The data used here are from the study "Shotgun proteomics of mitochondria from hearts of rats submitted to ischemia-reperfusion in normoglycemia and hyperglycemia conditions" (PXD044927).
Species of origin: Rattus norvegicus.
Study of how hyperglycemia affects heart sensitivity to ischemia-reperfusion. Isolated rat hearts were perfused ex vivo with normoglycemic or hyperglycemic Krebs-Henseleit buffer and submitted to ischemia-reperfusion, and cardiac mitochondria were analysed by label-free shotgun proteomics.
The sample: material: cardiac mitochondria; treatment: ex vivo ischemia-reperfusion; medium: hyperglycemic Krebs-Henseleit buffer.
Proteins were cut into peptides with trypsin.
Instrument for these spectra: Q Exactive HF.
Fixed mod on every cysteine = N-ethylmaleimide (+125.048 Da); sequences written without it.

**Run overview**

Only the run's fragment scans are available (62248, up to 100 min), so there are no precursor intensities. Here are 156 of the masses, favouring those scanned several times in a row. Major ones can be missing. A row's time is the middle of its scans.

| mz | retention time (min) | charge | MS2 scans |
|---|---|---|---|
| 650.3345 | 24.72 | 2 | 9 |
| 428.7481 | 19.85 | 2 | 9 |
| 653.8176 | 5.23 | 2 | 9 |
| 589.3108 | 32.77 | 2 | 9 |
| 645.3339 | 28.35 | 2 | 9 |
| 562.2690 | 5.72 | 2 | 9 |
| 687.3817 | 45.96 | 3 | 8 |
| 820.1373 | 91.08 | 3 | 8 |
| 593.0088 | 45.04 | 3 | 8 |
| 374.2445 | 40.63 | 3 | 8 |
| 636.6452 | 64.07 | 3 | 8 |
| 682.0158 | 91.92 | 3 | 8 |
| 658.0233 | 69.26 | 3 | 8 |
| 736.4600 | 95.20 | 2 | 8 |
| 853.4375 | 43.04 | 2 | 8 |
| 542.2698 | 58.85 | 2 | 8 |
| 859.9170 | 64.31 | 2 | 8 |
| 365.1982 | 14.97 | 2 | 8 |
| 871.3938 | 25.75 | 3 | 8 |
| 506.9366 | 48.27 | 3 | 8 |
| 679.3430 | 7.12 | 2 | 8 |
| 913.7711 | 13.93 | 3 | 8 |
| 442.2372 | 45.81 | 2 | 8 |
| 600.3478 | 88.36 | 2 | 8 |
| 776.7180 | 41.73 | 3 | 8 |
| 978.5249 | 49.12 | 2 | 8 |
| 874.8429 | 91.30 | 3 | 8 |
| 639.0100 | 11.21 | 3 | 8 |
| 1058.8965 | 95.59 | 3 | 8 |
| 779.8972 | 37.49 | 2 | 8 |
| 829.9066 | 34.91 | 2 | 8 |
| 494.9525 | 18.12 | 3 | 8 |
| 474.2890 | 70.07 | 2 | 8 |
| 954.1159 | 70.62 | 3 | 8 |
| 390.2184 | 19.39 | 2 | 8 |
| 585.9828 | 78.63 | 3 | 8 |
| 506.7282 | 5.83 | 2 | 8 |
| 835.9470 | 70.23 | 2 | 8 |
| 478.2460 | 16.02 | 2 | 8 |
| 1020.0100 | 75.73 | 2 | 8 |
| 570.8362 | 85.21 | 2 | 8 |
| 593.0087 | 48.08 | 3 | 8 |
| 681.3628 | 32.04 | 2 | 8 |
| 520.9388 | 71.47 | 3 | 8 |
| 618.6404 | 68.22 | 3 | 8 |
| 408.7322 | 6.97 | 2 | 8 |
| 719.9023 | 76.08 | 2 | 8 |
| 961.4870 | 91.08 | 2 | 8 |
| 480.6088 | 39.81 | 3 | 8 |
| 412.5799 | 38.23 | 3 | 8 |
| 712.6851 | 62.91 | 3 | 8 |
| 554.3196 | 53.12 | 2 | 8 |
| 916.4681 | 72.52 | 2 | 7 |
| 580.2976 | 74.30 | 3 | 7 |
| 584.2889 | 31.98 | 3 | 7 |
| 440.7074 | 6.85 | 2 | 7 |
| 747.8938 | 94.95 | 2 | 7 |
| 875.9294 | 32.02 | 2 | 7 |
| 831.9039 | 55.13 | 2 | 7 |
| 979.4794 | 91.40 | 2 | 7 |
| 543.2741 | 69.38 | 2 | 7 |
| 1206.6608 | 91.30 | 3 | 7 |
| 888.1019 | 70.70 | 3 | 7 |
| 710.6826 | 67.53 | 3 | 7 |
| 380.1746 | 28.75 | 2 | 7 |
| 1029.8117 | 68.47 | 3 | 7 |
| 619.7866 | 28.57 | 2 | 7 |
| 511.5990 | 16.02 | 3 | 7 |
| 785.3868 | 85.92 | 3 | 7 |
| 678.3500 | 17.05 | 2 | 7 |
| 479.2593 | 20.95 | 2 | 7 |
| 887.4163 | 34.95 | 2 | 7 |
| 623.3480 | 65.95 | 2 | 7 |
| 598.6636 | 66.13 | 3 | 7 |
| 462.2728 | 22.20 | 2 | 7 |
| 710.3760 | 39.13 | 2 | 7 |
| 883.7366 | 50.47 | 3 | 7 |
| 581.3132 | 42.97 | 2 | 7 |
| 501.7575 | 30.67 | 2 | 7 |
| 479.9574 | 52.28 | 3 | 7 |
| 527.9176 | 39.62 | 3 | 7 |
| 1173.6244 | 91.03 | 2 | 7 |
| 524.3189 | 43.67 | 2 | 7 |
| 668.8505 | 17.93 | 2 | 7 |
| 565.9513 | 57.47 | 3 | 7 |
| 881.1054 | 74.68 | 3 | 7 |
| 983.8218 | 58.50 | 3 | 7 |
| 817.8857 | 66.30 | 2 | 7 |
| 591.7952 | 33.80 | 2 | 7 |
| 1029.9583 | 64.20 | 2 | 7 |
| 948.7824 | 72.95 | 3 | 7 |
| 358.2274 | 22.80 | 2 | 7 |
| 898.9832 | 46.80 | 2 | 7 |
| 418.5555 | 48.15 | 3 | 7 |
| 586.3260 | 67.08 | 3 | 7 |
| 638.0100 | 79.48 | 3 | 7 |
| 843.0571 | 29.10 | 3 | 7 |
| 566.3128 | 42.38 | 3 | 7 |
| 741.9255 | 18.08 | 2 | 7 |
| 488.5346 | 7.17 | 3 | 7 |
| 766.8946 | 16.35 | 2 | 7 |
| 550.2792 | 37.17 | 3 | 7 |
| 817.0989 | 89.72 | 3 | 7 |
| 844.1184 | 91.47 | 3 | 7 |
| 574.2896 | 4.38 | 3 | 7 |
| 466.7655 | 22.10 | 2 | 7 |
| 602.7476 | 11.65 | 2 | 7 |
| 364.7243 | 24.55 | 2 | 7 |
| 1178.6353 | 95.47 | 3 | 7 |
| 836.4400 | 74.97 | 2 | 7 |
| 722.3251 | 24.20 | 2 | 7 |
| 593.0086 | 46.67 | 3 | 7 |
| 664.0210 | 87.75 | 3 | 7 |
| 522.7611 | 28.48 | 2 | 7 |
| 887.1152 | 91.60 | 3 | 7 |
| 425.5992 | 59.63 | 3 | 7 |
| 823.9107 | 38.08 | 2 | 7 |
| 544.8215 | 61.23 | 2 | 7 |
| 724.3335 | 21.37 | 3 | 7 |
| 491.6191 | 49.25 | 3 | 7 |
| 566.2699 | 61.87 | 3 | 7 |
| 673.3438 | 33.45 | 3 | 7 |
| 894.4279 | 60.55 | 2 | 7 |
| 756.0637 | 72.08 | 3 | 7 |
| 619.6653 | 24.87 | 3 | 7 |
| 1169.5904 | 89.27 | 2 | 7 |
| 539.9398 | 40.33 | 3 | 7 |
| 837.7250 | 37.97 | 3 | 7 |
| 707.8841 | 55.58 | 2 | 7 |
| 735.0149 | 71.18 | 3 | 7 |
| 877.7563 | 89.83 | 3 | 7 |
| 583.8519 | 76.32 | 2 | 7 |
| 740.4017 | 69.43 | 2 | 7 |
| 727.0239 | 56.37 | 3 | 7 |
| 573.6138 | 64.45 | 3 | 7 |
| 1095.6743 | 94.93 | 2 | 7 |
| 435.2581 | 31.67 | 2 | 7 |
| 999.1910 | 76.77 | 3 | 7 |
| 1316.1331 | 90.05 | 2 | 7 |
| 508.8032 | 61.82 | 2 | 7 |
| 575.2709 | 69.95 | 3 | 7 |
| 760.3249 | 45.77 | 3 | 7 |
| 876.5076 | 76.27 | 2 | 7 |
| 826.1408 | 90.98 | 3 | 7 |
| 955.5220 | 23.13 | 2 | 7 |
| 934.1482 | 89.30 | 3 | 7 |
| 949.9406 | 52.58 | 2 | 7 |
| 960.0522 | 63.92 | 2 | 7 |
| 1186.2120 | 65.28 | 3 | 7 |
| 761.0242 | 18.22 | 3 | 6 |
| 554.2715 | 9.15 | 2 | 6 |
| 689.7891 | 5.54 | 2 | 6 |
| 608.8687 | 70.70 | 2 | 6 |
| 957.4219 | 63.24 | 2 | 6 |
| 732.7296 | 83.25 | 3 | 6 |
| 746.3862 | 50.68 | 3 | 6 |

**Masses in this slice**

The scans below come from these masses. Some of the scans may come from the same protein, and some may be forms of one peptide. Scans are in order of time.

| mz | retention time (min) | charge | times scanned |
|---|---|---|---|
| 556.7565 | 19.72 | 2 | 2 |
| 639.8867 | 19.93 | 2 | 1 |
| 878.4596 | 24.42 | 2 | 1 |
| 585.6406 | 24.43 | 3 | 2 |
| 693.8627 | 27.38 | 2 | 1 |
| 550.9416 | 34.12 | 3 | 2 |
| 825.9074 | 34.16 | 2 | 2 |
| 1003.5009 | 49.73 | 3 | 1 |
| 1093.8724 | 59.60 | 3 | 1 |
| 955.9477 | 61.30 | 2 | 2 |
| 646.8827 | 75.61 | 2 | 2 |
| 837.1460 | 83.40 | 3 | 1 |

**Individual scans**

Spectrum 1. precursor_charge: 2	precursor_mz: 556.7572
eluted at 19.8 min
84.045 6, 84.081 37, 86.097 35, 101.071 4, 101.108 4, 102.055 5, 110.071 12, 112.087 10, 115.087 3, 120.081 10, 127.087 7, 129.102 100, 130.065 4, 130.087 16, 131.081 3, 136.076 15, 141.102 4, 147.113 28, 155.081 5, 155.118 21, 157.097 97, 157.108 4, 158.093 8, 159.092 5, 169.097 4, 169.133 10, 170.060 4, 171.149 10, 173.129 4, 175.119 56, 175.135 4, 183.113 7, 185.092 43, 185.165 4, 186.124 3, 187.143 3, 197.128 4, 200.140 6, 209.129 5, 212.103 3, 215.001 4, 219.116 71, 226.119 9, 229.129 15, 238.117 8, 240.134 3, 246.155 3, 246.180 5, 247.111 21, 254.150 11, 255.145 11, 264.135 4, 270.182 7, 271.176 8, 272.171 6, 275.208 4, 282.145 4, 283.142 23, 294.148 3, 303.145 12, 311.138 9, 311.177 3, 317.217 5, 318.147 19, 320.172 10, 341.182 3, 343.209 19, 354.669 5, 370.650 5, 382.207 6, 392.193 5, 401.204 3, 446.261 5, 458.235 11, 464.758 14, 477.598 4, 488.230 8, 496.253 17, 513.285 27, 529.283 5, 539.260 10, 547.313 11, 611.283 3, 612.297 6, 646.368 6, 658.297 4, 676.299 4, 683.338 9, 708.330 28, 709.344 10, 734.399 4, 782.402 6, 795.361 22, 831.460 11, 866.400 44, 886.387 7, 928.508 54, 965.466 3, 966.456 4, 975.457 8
Peaks accounted for:
- 112.087: imm(R-NH3)
- 136.076: imm(Y)
- 157.108: y1-H2O
- 158.093: y1-NH3
- 175.119: y1
- 183.113: b2-CH4SO
- 219.116: a2
- 229.129: y2-NH3
- 246.155: y2
- 247.111: b2
- 254.150: b3-CH4SO
- 318.147: b3
- 341.182: b4-CH4SO
- 354.669: y6++
- 392.193: y3-NH3
- 496.253: y4
- 611.283: y5
- 708.330: y6
- 795.361: y7
- 866.400: y8
- 965.466: y9
Candidate sequences: {"M[+15.9949]VASPDSYAR": "very strong"}
Protein: Sarcoglycan, alpha (Sgca, A0ABK0LH10)
Probably mixed in: SPPGQVTEAVK, 2+, precursor 556.80. Ions: y1 147.113, b2 185.092, y2 246.180, b3 282.145, y3 317.217, y4 446.261, y8 831.460, y9 928.508

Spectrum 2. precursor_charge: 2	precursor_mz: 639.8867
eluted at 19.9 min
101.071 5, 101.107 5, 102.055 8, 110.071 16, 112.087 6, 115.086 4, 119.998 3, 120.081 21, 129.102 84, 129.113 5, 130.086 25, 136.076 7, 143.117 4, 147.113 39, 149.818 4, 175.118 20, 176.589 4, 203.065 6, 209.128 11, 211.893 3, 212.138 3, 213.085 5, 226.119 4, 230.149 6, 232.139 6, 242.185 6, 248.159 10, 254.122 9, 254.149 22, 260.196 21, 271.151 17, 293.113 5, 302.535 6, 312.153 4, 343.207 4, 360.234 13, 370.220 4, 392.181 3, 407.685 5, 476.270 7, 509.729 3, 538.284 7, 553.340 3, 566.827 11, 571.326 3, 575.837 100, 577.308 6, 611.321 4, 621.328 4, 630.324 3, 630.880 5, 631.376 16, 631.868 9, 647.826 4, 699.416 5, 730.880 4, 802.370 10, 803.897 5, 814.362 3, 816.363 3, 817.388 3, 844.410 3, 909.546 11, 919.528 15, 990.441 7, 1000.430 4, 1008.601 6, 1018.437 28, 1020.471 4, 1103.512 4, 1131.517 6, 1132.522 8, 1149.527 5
Peaks accounted for:
- 101.107: imm(K)
- 102.055: imm(E)
- 112.087: imm(R-NH3)
- 129.102: y1-H2O
- 129.113: imm(R)
- 130.086: y1-NH3
- 147.113: y1
- 254.122: b3-NH3
- 271.151: b3
- 343.207: y3-NH3
- 360.234: y3
- 370.220: b4
- 566.827: b11++
- 630.880: parent-H2O++
- 631.376: parent-NH3++
- 699.416: y6
- 909.546: y8
- 919.528: b9
- 1008.601: y9
Candidate sequences: {"GGRVPLPIEGRK": "strong"}
Protein: Sarcoglycan, alpha (Sgca, A0ABK0LH10)
Probably mixed in: SDQSRLDSELK, 2+, precursor 639.32. Ions: b2 203.065, y2 260.196, y4 476.270, b7 802.370, b9 1018.437, b10 1131.517

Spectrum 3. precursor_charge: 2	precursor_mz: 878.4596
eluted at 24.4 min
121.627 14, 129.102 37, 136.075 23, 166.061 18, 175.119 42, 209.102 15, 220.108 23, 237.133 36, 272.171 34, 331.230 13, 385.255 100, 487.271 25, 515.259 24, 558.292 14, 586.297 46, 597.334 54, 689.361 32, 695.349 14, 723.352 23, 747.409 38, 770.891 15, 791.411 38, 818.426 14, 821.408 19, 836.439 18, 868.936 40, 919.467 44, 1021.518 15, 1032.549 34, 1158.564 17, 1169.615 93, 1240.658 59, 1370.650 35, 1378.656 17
Peaks accounted for:
- 136.075: imm(Y)
- 175.119: y1
- 209.102: internal HA
- 272.171: y2
- 385.255: y3
- 515.259: b4
- 586.297: b5
- 597.334: y5
- 689.361: y12++
- 723.352: b6
- 770.891: y13++
- 791.411: y7
- 818.426: b7-H2O
- 821.408: y14++
- 836.439: b7
- 919.467: y8
- 1021.518: b9
- 1032.549: y9
- 1158.564: b10
- 1169.615: y10
- 1240.658: y11
- 1370.650: b12
Candidate sequences: {"LTYHAHLQGHPDLPR as its M+1 isotope": "very strong"}
Protein: Sarcoglycan, alpha (Sgca, A0ABK0LH10)

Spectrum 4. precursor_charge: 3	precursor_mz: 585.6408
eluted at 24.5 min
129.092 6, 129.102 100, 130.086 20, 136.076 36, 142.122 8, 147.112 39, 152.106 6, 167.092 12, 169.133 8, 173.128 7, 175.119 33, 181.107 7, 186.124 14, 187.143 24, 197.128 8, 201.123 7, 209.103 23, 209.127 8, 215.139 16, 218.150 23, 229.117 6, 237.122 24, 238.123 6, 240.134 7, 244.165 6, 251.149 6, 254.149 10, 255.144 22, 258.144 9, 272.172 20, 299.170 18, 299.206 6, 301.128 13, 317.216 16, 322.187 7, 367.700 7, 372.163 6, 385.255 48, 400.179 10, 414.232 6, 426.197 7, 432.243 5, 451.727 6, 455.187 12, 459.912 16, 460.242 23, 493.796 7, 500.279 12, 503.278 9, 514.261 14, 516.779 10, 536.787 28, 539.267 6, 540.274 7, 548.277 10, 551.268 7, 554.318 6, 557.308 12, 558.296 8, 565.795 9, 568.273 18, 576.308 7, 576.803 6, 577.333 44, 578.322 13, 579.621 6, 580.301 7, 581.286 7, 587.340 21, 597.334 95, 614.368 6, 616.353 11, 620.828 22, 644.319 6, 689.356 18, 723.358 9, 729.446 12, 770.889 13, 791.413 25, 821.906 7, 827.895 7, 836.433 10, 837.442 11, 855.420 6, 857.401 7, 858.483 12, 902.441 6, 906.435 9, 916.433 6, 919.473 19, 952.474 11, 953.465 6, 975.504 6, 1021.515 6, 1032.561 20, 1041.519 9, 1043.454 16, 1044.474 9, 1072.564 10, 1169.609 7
Peaks accounted for:
- 136.076: imm(Y)
- 175.119: y1
- 187.143: a2
- 197.128: b2-H2O
- 215.139: b2
- 255.144: y2-NH3
- 272.172: y2
- 299.170: y5++
- 322.187: internal AHL
- 367.700: y6++
- 372.163: internal YHA
- 385.255: y3
- 451.727: y8-NH3++
- 459.912: y12+++
- 460.242: y8++
- 500.279: y4
- 514.261: y13+++
- 516.779: y9++
- 576.308: y10-H2O++
- 576.803: y10-NH3++
- 580.301: y5-NH3
- 597.334: y5
- 620.828: y11++
- 689.356: y12++
- 723.358: b6
- 770.889: y13++
- 791.413: y7
- 836.433: b7
- 902.441: y8-NH3
- 919.473: y8
- 1021.515: b9
- 1032.561: y9
- 1169.609: y10
Candidate sequences: {"LTYHAHLQGHPDLPR": "very strong"}
Protein: Sarcoglycan, alpha (Sgca, A0ABK0LH10)

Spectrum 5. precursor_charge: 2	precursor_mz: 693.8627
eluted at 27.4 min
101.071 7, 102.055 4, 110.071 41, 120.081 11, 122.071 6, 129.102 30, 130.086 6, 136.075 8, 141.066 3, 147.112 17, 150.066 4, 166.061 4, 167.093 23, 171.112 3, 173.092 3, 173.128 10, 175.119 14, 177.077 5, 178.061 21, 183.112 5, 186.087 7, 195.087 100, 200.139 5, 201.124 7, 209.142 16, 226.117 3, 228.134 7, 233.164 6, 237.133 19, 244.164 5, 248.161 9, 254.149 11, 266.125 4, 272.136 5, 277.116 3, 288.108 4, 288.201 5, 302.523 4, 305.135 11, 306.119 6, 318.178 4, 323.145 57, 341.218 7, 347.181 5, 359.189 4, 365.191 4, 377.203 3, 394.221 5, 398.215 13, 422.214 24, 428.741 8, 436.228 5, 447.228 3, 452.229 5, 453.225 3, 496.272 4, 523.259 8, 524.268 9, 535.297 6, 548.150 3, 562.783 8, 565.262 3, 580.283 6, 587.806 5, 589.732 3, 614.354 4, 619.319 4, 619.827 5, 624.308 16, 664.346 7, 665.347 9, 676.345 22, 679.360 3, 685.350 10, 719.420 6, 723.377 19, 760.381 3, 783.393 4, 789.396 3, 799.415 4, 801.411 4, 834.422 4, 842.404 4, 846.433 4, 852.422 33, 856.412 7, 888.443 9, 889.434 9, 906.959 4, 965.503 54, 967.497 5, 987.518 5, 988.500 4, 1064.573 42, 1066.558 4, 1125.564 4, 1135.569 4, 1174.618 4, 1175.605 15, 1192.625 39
Peaks accounted for:
- 101.071: imm(Q)
- 102.055: imm(E)
- 110.071: imm(H)
- 136.075: imm(Y)
- 167.093: a2
- 173.092: internal TA
- 173.128: internal VT-CO
- 175.119: y1
- 177.077: b2-H2O
- 183.112: internal VT-H2O
- 195.087: b2
- 200.139: internal QV-CO
- 201.124: internal VT
- 228.134: internal QV
- 266.125: internal HQ
- 272.136: y2-NH3
- 305.135: b3-H2O
- 306.119: b3-NH3
- 323.145: b3
- 341.218: internal QVI
- 365.191: internal HQV
- 394.221: a4
- 422.214: b4
- 452.229: y3
- 523.259: y4
- 535.297: b5
- 624.308: y5
- 664.346: b6
- 665.347: y11++
- 685.350: parent-NH3++
- 723.377: y6
- 852.422: y7
- 965.503: y8
- 1064.573: y9
- 1174.618: y10-H2O
- 1175.605: y10-NH3
- 1192.625: y10
Candidate sequences: {"GHQVIEVTAYNR": "very strong"}
Protein: Sarcoglycan, alpha (Sgca, A0ABK0LH10)

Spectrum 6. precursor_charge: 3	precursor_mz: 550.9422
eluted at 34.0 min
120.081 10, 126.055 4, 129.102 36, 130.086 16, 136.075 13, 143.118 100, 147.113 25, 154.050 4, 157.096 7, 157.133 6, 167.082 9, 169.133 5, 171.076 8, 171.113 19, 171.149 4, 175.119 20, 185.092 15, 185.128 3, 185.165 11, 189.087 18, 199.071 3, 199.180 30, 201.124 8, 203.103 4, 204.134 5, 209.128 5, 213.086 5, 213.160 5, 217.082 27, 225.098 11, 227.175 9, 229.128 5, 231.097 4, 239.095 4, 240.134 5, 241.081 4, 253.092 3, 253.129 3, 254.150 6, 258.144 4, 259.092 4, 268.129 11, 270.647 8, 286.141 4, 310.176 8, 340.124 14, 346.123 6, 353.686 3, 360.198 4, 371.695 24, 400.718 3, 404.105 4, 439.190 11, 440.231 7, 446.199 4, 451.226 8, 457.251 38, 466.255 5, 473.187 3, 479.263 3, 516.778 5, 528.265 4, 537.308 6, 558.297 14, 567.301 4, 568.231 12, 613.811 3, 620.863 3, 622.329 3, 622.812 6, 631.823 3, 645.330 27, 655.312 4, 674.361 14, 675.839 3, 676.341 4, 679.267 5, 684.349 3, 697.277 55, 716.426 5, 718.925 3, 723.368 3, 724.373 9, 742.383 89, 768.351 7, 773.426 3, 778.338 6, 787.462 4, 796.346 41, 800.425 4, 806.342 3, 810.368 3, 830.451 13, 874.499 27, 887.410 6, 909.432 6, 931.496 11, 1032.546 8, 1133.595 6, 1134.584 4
Peaks accounted for:
- 175.119: y1
- 225.098: b2
- 229.128: y4++
- 268.129: internal PST-H2O
- 270.647: y5-H2O++
- 286.141: internal PST
- 340.124: b3
- 360.198: y3
- 371.695: y7++
- 439.190: b4
- 457.251: y4
- 473.187: internal DVEE
- 558.297: y5
- 568.231: b5
- 645.330: y6
- 679.267: b6-H2O
- 697.277: b6
- 724.373: y7-H2O
- 742.383: y7
- 768.351: a7
- 778.338: b7-H2O
- 796.346: b7
- 909.432: b8
Candidate sequences: {"SHDVEEVLPSTPANR": "very strong"}
Protein: Sarcoglycan, alpha (Sgca, A0ABK0LH10)

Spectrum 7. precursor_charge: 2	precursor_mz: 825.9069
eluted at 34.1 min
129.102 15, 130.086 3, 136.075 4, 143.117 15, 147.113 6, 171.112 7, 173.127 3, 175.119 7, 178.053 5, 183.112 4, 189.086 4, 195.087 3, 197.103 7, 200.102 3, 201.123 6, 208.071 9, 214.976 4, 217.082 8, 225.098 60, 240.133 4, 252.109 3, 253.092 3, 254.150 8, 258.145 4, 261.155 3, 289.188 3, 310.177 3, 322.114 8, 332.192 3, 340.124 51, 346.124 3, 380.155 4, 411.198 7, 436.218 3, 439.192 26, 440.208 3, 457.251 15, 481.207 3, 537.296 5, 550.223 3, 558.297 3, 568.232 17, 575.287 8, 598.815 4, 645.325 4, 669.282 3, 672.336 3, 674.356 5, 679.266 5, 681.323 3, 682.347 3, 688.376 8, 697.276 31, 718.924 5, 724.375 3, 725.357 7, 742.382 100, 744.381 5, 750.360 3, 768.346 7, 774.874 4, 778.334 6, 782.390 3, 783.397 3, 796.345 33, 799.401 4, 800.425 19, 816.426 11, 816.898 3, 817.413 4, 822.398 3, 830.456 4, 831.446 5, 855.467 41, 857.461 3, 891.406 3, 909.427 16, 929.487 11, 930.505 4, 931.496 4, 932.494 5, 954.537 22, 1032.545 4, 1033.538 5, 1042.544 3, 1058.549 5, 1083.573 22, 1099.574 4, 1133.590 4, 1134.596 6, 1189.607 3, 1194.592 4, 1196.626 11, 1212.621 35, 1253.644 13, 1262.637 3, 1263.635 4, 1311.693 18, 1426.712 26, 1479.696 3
The same neutral mass as scan 6, at another charge and at about the same time. Recurring here: scan 6's b6, b7, b8, y1, y4, y5, y6 and y7.
Peaks accounted for:
- 175.119: y1
- 189.086: internal ST
- 197.103: a2
- 225.098: b2
- 253.092: internal HD
- 322.114: b3-H2O
- 340.124: b3
- 411.198: a4
- 439.192: b4
- 457.251: y4
- 550.223: b5-H2O
- 558.297: y5
- 568.232: b5
- 645.325: y6
- 669.282: a6
- 679.266: b6-H2O
- 697.276: b6
- 724.375: y7-H2O
- 725.357: y7-NH3
- 742.382: y7
- 768.346: a7
- 778.334: b7-H2O
- 782.390: y14++
- 796.345: b7
- 816.898: parent-H2O++
- 855.467: y8
- 909.427: b8
- 954.537: y9
- 1083.573: y10
- 1212.621: y11
- 1311.693: y12
- 1426.712: y13
Candidate sequences: {"SHDVEEVLPSTPANR": "very strong"}
Protein: Sarcoglycan, alpha (Sgca, A0ABK0LH10)

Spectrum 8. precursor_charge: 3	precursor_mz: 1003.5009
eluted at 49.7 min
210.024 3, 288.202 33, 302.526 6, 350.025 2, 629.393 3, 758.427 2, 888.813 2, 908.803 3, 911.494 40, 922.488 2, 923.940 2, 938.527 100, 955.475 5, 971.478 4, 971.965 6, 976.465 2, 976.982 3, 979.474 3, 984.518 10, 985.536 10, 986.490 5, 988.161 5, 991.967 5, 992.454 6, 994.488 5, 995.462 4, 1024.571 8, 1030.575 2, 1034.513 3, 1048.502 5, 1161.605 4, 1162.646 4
Peaks accounted for: no ion series assigned
Candidate sequences: unknown

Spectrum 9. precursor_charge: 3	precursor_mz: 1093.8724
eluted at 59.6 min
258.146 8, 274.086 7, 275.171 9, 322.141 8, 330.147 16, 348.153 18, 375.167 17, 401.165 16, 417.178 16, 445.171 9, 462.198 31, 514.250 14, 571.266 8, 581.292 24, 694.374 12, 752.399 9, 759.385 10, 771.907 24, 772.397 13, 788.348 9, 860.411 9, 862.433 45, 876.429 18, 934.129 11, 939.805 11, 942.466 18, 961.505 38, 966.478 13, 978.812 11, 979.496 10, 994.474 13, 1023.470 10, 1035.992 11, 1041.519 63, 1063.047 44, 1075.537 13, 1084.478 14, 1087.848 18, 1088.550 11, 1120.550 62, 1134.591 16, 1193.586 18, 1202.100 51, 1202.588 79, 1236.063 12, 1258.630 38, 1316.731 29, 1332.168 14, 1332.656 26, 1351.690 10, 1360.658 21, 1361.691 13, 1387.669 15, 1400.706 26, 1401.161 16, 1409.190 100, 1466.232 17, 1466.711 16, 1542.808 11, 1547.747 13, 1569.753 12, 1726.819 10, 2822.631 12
Peaks accounted for:
- 322.141: internal YGT
- 330.147: b3-H2O
- 348.153: b3
- 375.167: internal PYN
- 445.171: b4-NH3
- 462.198: b4
- 771.907: y13++
- 876.429: b8
- 942.466: y16++
- 1041.519: y18++
- 1087.848: parent-NH3+++
- 1120.550: y20++
- 1193.586: y21-NH3++
- 1202.100: y21++
- 1258.630: y22++
- 1332.168: y23++
- 1360.658: y24++
- 1409.190: y25++
- 1466.232: y26++
- 1542.808: y13
- 1547.747: y27++
Candidate sequences: {"SPYNPGFLYGTPTPEDRGHQVIEVTAYNR as its M+1 isotope": "strong"}
Protein: Sarcoglycan, alpha (Sgca, A0ABK0LH10)

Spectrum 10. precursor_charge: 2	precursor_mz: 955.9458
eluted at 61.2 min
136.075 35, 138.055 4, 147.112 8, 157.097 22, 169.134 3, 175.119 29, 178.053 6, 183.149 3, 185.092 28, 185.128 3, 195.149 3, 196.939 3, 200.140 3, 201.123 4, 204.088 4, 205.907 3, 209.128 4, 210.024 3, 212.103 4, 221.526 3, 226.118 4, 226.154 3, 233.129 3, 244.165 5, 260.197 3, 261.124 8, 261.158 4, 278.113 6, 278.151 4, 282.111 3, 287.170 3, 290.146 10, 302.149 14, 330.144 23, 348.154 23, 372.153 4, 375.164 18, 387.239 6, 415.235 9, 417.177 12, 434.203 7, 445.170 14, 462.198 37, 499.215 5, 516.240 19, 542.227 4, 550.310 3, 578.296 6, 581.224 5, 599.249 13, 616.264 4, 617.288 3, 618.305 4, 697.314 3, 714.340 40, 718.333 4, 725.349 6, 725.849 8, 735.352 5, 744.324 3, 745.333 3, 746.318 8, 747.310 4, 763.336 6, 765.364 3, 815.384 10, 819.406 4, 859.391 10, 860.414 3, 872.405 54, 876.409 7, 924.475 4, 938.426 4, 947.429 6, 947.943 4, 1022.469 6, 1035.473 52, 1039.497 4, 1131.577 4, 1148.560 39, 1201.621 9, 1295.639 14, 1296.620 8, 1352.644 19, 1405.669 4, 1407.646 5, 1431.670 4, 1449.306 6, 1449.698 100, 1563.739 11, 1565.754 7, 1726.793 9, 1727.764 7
Peaks accounted for:
- 136.075: imm(Y)
- 157.097: a2
- 175.119: y1
- 185.092: b2
- 212.103: internal NP
- 233.129: internal PY-CO
- 261.124: internal PY
- 261.158: internal FL
- 278.113: internal YN
- 290.146: y2
- 302.149: internal PGF
- 330.144: b3-H2O
- 348.154: b3
- 375.164: internal PYN
- 415.235: internal PGFL
- 434.203: a4
- 445.170: b4-NH3
- 462.198: b4
- 499.215: y4-NH3
- 516.240: y4
- 542.227: b5-NH3
- 578.296: internal PGFLY
- 599.249: b6-NH3
- 616.264: b6
- 617.288: y5
- 697.314: y6-NH3
- 714.340: y6
- 725.349: y13++
- 725.849: y13++ iso1
- 745.333: b7-H2O
- 746.318: b7-NH3
- 763.336: b7
- 815.384: y7
- 859.391: b8-NH3
- 872.405: y8
- 876.409: b8
- 947.429: parent-NH3++
- 1022.469: b9-NH3
- 1035.473: y9
- 1039.497: b9
- 1148.560: y10
- 1295.639: y11
- 1352.644: y12
- 1431.670: y13-H2O
- 1449.698: y13
- 1563.739: y14
- 1726.793: y15
Candidate sequences: {"SPYNPGFLYGTPTPEDR": "very strong"}
Protein: Sarcoglycan, alpha (Sgca, A0ABK0LH10)

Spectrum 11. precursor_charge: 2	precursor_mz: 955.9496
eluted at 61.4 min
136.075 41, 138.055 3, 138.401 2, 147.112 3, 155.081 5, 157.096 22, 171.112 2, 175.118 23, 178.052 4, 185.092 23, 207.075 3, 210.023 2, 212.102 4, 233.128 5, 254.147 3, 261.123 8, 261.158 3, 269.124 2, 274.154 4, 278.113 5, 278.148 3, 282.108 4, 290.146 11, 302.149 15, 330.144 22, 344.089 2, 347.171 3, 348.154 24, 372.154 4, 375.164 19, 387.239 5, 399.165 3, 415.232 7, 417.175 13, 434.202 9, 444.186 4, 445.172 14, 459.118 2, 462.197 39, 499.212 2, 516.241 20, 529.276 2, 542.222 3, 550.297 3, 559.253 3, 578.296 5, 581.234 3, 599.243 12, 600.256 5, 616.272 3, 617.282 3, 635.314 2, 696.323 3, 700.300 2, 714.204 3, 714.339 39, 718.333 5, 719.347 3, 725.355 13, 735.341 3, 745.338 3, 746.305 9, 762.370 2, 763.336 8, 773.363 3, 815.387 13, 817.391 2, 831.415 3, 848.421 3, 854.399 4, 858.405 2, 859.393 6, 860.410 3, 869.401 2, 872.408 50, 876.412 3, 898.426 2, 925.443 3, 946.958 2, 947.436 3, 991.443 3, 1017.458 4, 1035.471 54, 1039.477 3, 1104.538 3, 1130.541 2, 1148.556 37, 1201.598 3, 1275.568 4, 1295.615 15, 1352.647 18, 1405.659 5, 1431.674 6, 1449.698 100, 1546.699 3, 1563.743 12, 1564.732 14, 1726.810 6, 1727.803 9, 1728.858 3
The same precursor as scan 10 and at about the same time. The peaks in common include that scan's y9, y10, y11, y12, y13, y13++, y14 and y15.
Peaks accounted for:
- 136.075: imm(Y)
- 155.081: internal PG
- 157.096: a2
- 175.118: y1
- 185.092: b2
- 212.102: internal NP
- 233.128: internal PY-CO
- 261.123: internal PY
- 261.158: internal FL
- 269.124: internal NPG
- 278.113: internal YN
- 290.146: y2
- 302.149: internal PGF
- 330.144: b3-H2O
- 348.154: b3
- 375.164: internal PYN
- 415.232: internal PGFL
- 434.202: a4
- 444.186: b4-H2O
- 445.172: b4-NH3
- 462.197: b4
- 499.212: y4-NH3
- 516.241: y4
- 542.222: b5-NH3
- 559.253: b5
- 578.296: internal PGFLY
- 599.243: b6-NH3
- 600.256: y5-NH3
- 616.272: b6
- 617.282: y5
- 635.314: internal PGFLYG
- 696.323: y6-H2O
- 714.339: y6
- 725.355: y13++
- 735.341: a7
- 746.305: b7-NH3
- 763.336: b7
- 773.363: y14-H2O++
- 815.387: y7
- 854.399: y8-H2O
- 858.405: b8-H2O
- 859.393: b8-NH3
- 872.408: y8
- 876.412: b8
- 947.436: parent-NH3++
- 1017.458: y9-H2O
- 1035.471: y9
- 1039.477: b9
- 1130.541: y10-H2O
- 1148.556: y10
- 1295.615: y11
- 1352.647: y12
- 1431.674: y13-H2O
- 1449.698: y13
- 1546.699: y14-NH3
- 1563.743: y14
- 1726.810: y15
- 1727.803: y15 iso1
Candidate sequences: {"SPYNPGFLYGTPTPEDR": "very strong"}
Protein: Sarcoglycan, alpha (Sgca, A0ABK0LH10)

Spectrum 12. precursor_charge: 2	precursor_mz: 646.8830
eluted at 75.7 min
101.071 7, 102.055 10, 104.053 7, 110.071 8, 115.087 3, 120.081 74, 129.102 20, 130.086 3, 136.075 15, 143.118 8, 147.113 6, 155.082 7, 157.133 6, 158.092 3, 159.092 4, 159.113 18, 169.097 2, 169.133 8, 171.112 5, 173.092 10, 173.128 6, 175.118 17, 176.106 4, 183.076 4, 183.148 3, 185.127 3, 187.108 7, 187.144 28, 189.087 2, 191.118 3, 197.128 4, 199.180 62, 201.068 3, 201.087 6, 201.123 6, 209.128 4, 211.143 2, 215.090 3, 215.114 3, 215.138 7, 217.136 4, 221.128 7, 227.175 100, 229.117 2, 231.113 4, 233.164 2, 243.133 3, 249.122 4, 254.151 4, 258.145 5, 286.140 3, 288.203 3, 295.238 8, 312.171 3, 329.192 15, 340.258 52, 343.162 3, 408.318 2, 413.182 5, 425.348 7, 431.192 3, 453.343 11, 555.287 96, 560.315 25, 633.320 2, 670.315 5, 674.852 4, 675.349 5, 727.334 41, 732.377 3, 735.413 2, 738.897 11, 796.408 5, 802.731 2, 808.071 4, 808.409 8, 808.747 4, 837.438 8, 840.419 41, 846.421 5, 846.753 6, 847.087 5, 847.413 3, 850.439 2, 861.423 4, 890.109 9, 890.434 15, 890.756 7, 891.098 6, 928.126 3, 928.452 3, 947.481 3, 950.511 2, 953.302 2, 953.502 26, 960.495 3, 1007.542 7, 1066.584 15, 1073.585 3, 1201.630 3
Peaks accounted for:
- 102.055: imm(E)
- 143.118: internal IG-CO
- 155.082: internal GP
- 158.092: y1-NH3
- 171.112: internal IG
- 175.118: y1
- 199.180: a2
- 227.175: b2
- 329.192: y3
- 340.258: b3
- 425.348: a4
- 453.343: b4
- 555.287: y5
- 670.315: y6
- 727.334: y7
- 840.419: y8
- 953.502: y9
- 1066.584: y10
Candidate sequences: {"LLLLIGDPEGPR": "very strong"}
Protein: Sarcoglycan, alpha (Sgca, A0ABK0LH10)
Probably mixed in: DGLGLCALIHR, 2+, precursor 646.84. Ions: b3 286.140, b4 343.162, y6 837.438, y8 1007.542

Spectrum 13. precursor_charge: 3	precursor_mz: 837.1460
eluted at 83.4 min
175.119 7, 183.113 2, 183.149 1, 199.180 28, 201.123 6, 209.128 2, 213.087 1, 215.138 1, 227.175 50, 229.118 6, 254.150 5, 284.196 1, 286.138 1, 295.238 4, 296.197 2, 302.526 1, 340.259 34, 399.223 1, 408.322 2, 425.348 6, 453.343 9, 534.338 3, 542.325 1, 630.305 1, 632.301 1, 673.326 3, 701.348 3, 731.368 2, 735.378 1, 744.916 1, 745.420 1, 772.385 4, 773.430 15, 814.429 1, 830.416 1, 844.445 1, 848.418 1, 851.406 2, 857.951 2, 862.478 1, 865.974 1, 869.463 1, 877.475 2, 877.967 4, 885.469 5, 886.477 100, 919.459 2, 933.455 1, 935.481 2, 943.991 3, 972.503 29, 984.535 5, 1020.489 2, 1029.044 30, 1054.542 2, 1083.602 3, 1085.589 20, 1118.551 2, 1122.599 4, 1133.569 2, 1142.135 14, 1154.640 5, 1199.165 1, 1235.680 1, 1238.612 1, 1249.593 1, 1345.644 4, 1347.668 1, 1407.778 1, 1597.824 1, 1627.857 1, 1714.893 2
Against scan 12, the neutral mass is about 1216.66 Da heavier. The peaks in common include that scan's b2, b3, b4 and y1.
Peaks accounted for:
- 175.119: y1
- 199.180: a2
- 213.087: internal DP
- 227.175: b2
- 284.196: internal LIG
- 286.138: internal IGD
- 340.259: b3
- 399.223: internal LIGD
- 425.348: a4
- 453.343: b4
- 534.338: y4
- 744.916: y12++
- 745.420: y12++ iso1
- 773.430: y13++
- 862.478: y7
- 877.475: y15-H2O++
- 877.967: y15-NH3++
- 886.477: y15++
- 935.481: y16-NH3++
- 943.991: y16++
- 972.503: y17++
- 1029.044: y18++
- 1085.589: y19++
- 1122.599: y9
- 1142.135: y20++
- 1235.680: y10
Candidate sequences: {"LLLLIGDPEGPRLPYQAEFLVR": "very strong"}
Protein: Sarcoglycan, alpha (Sgca, A0ABK0LH10)

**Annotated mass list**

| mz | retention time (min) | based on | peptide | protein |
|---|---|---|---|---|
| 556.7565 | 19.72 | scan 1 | M[+15.9949]VASPDSYAR | Sgca |
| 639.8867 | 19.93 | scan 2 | GGRVPLPIEGRK | Sgca |
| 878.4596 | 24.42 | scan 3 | LTYHAHLQGHPDLPR as its M+1 isotope | Sgca |
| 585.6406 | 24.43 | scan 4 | LTYHAHLQGHPDLPR | Sgca |
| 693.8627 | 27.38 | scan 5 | GHQVIEVTAYNR | Sgca |
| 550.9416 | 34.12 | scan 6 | SHDVEEVLPSTPANR | Sgca |
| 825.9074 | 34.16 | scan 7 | SHDVEEVLPSTPANR | Sgca |
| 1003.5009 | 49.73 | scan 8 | no label | - |
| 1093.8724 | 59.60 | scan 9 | SPYNPGFLYGTPTPEDRGHQVIEVTAYNR as its M+1 isotope | Sgca |
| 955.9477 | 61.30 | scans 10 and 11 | SPYNPGFLYGTPTPEDR | Sgca |
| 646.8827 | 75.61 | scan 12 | LLLLIGDPEGPR | Sgca |
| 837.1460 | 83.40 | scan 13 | LLLLIGDPEGPRLPYQAEFLVR | Sgca |

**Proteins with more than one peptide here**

- Scans 1, 2, 3, 4, 5, 6, 7, 9, 10, 11, 12 and 13: 9 peptides of Sarcoglycan, alpha (Sgca, A0ABK0LH10). These scans cover residues 83-97, 105-133, 143-179, 205-216 and 235-244 of its 410 residues.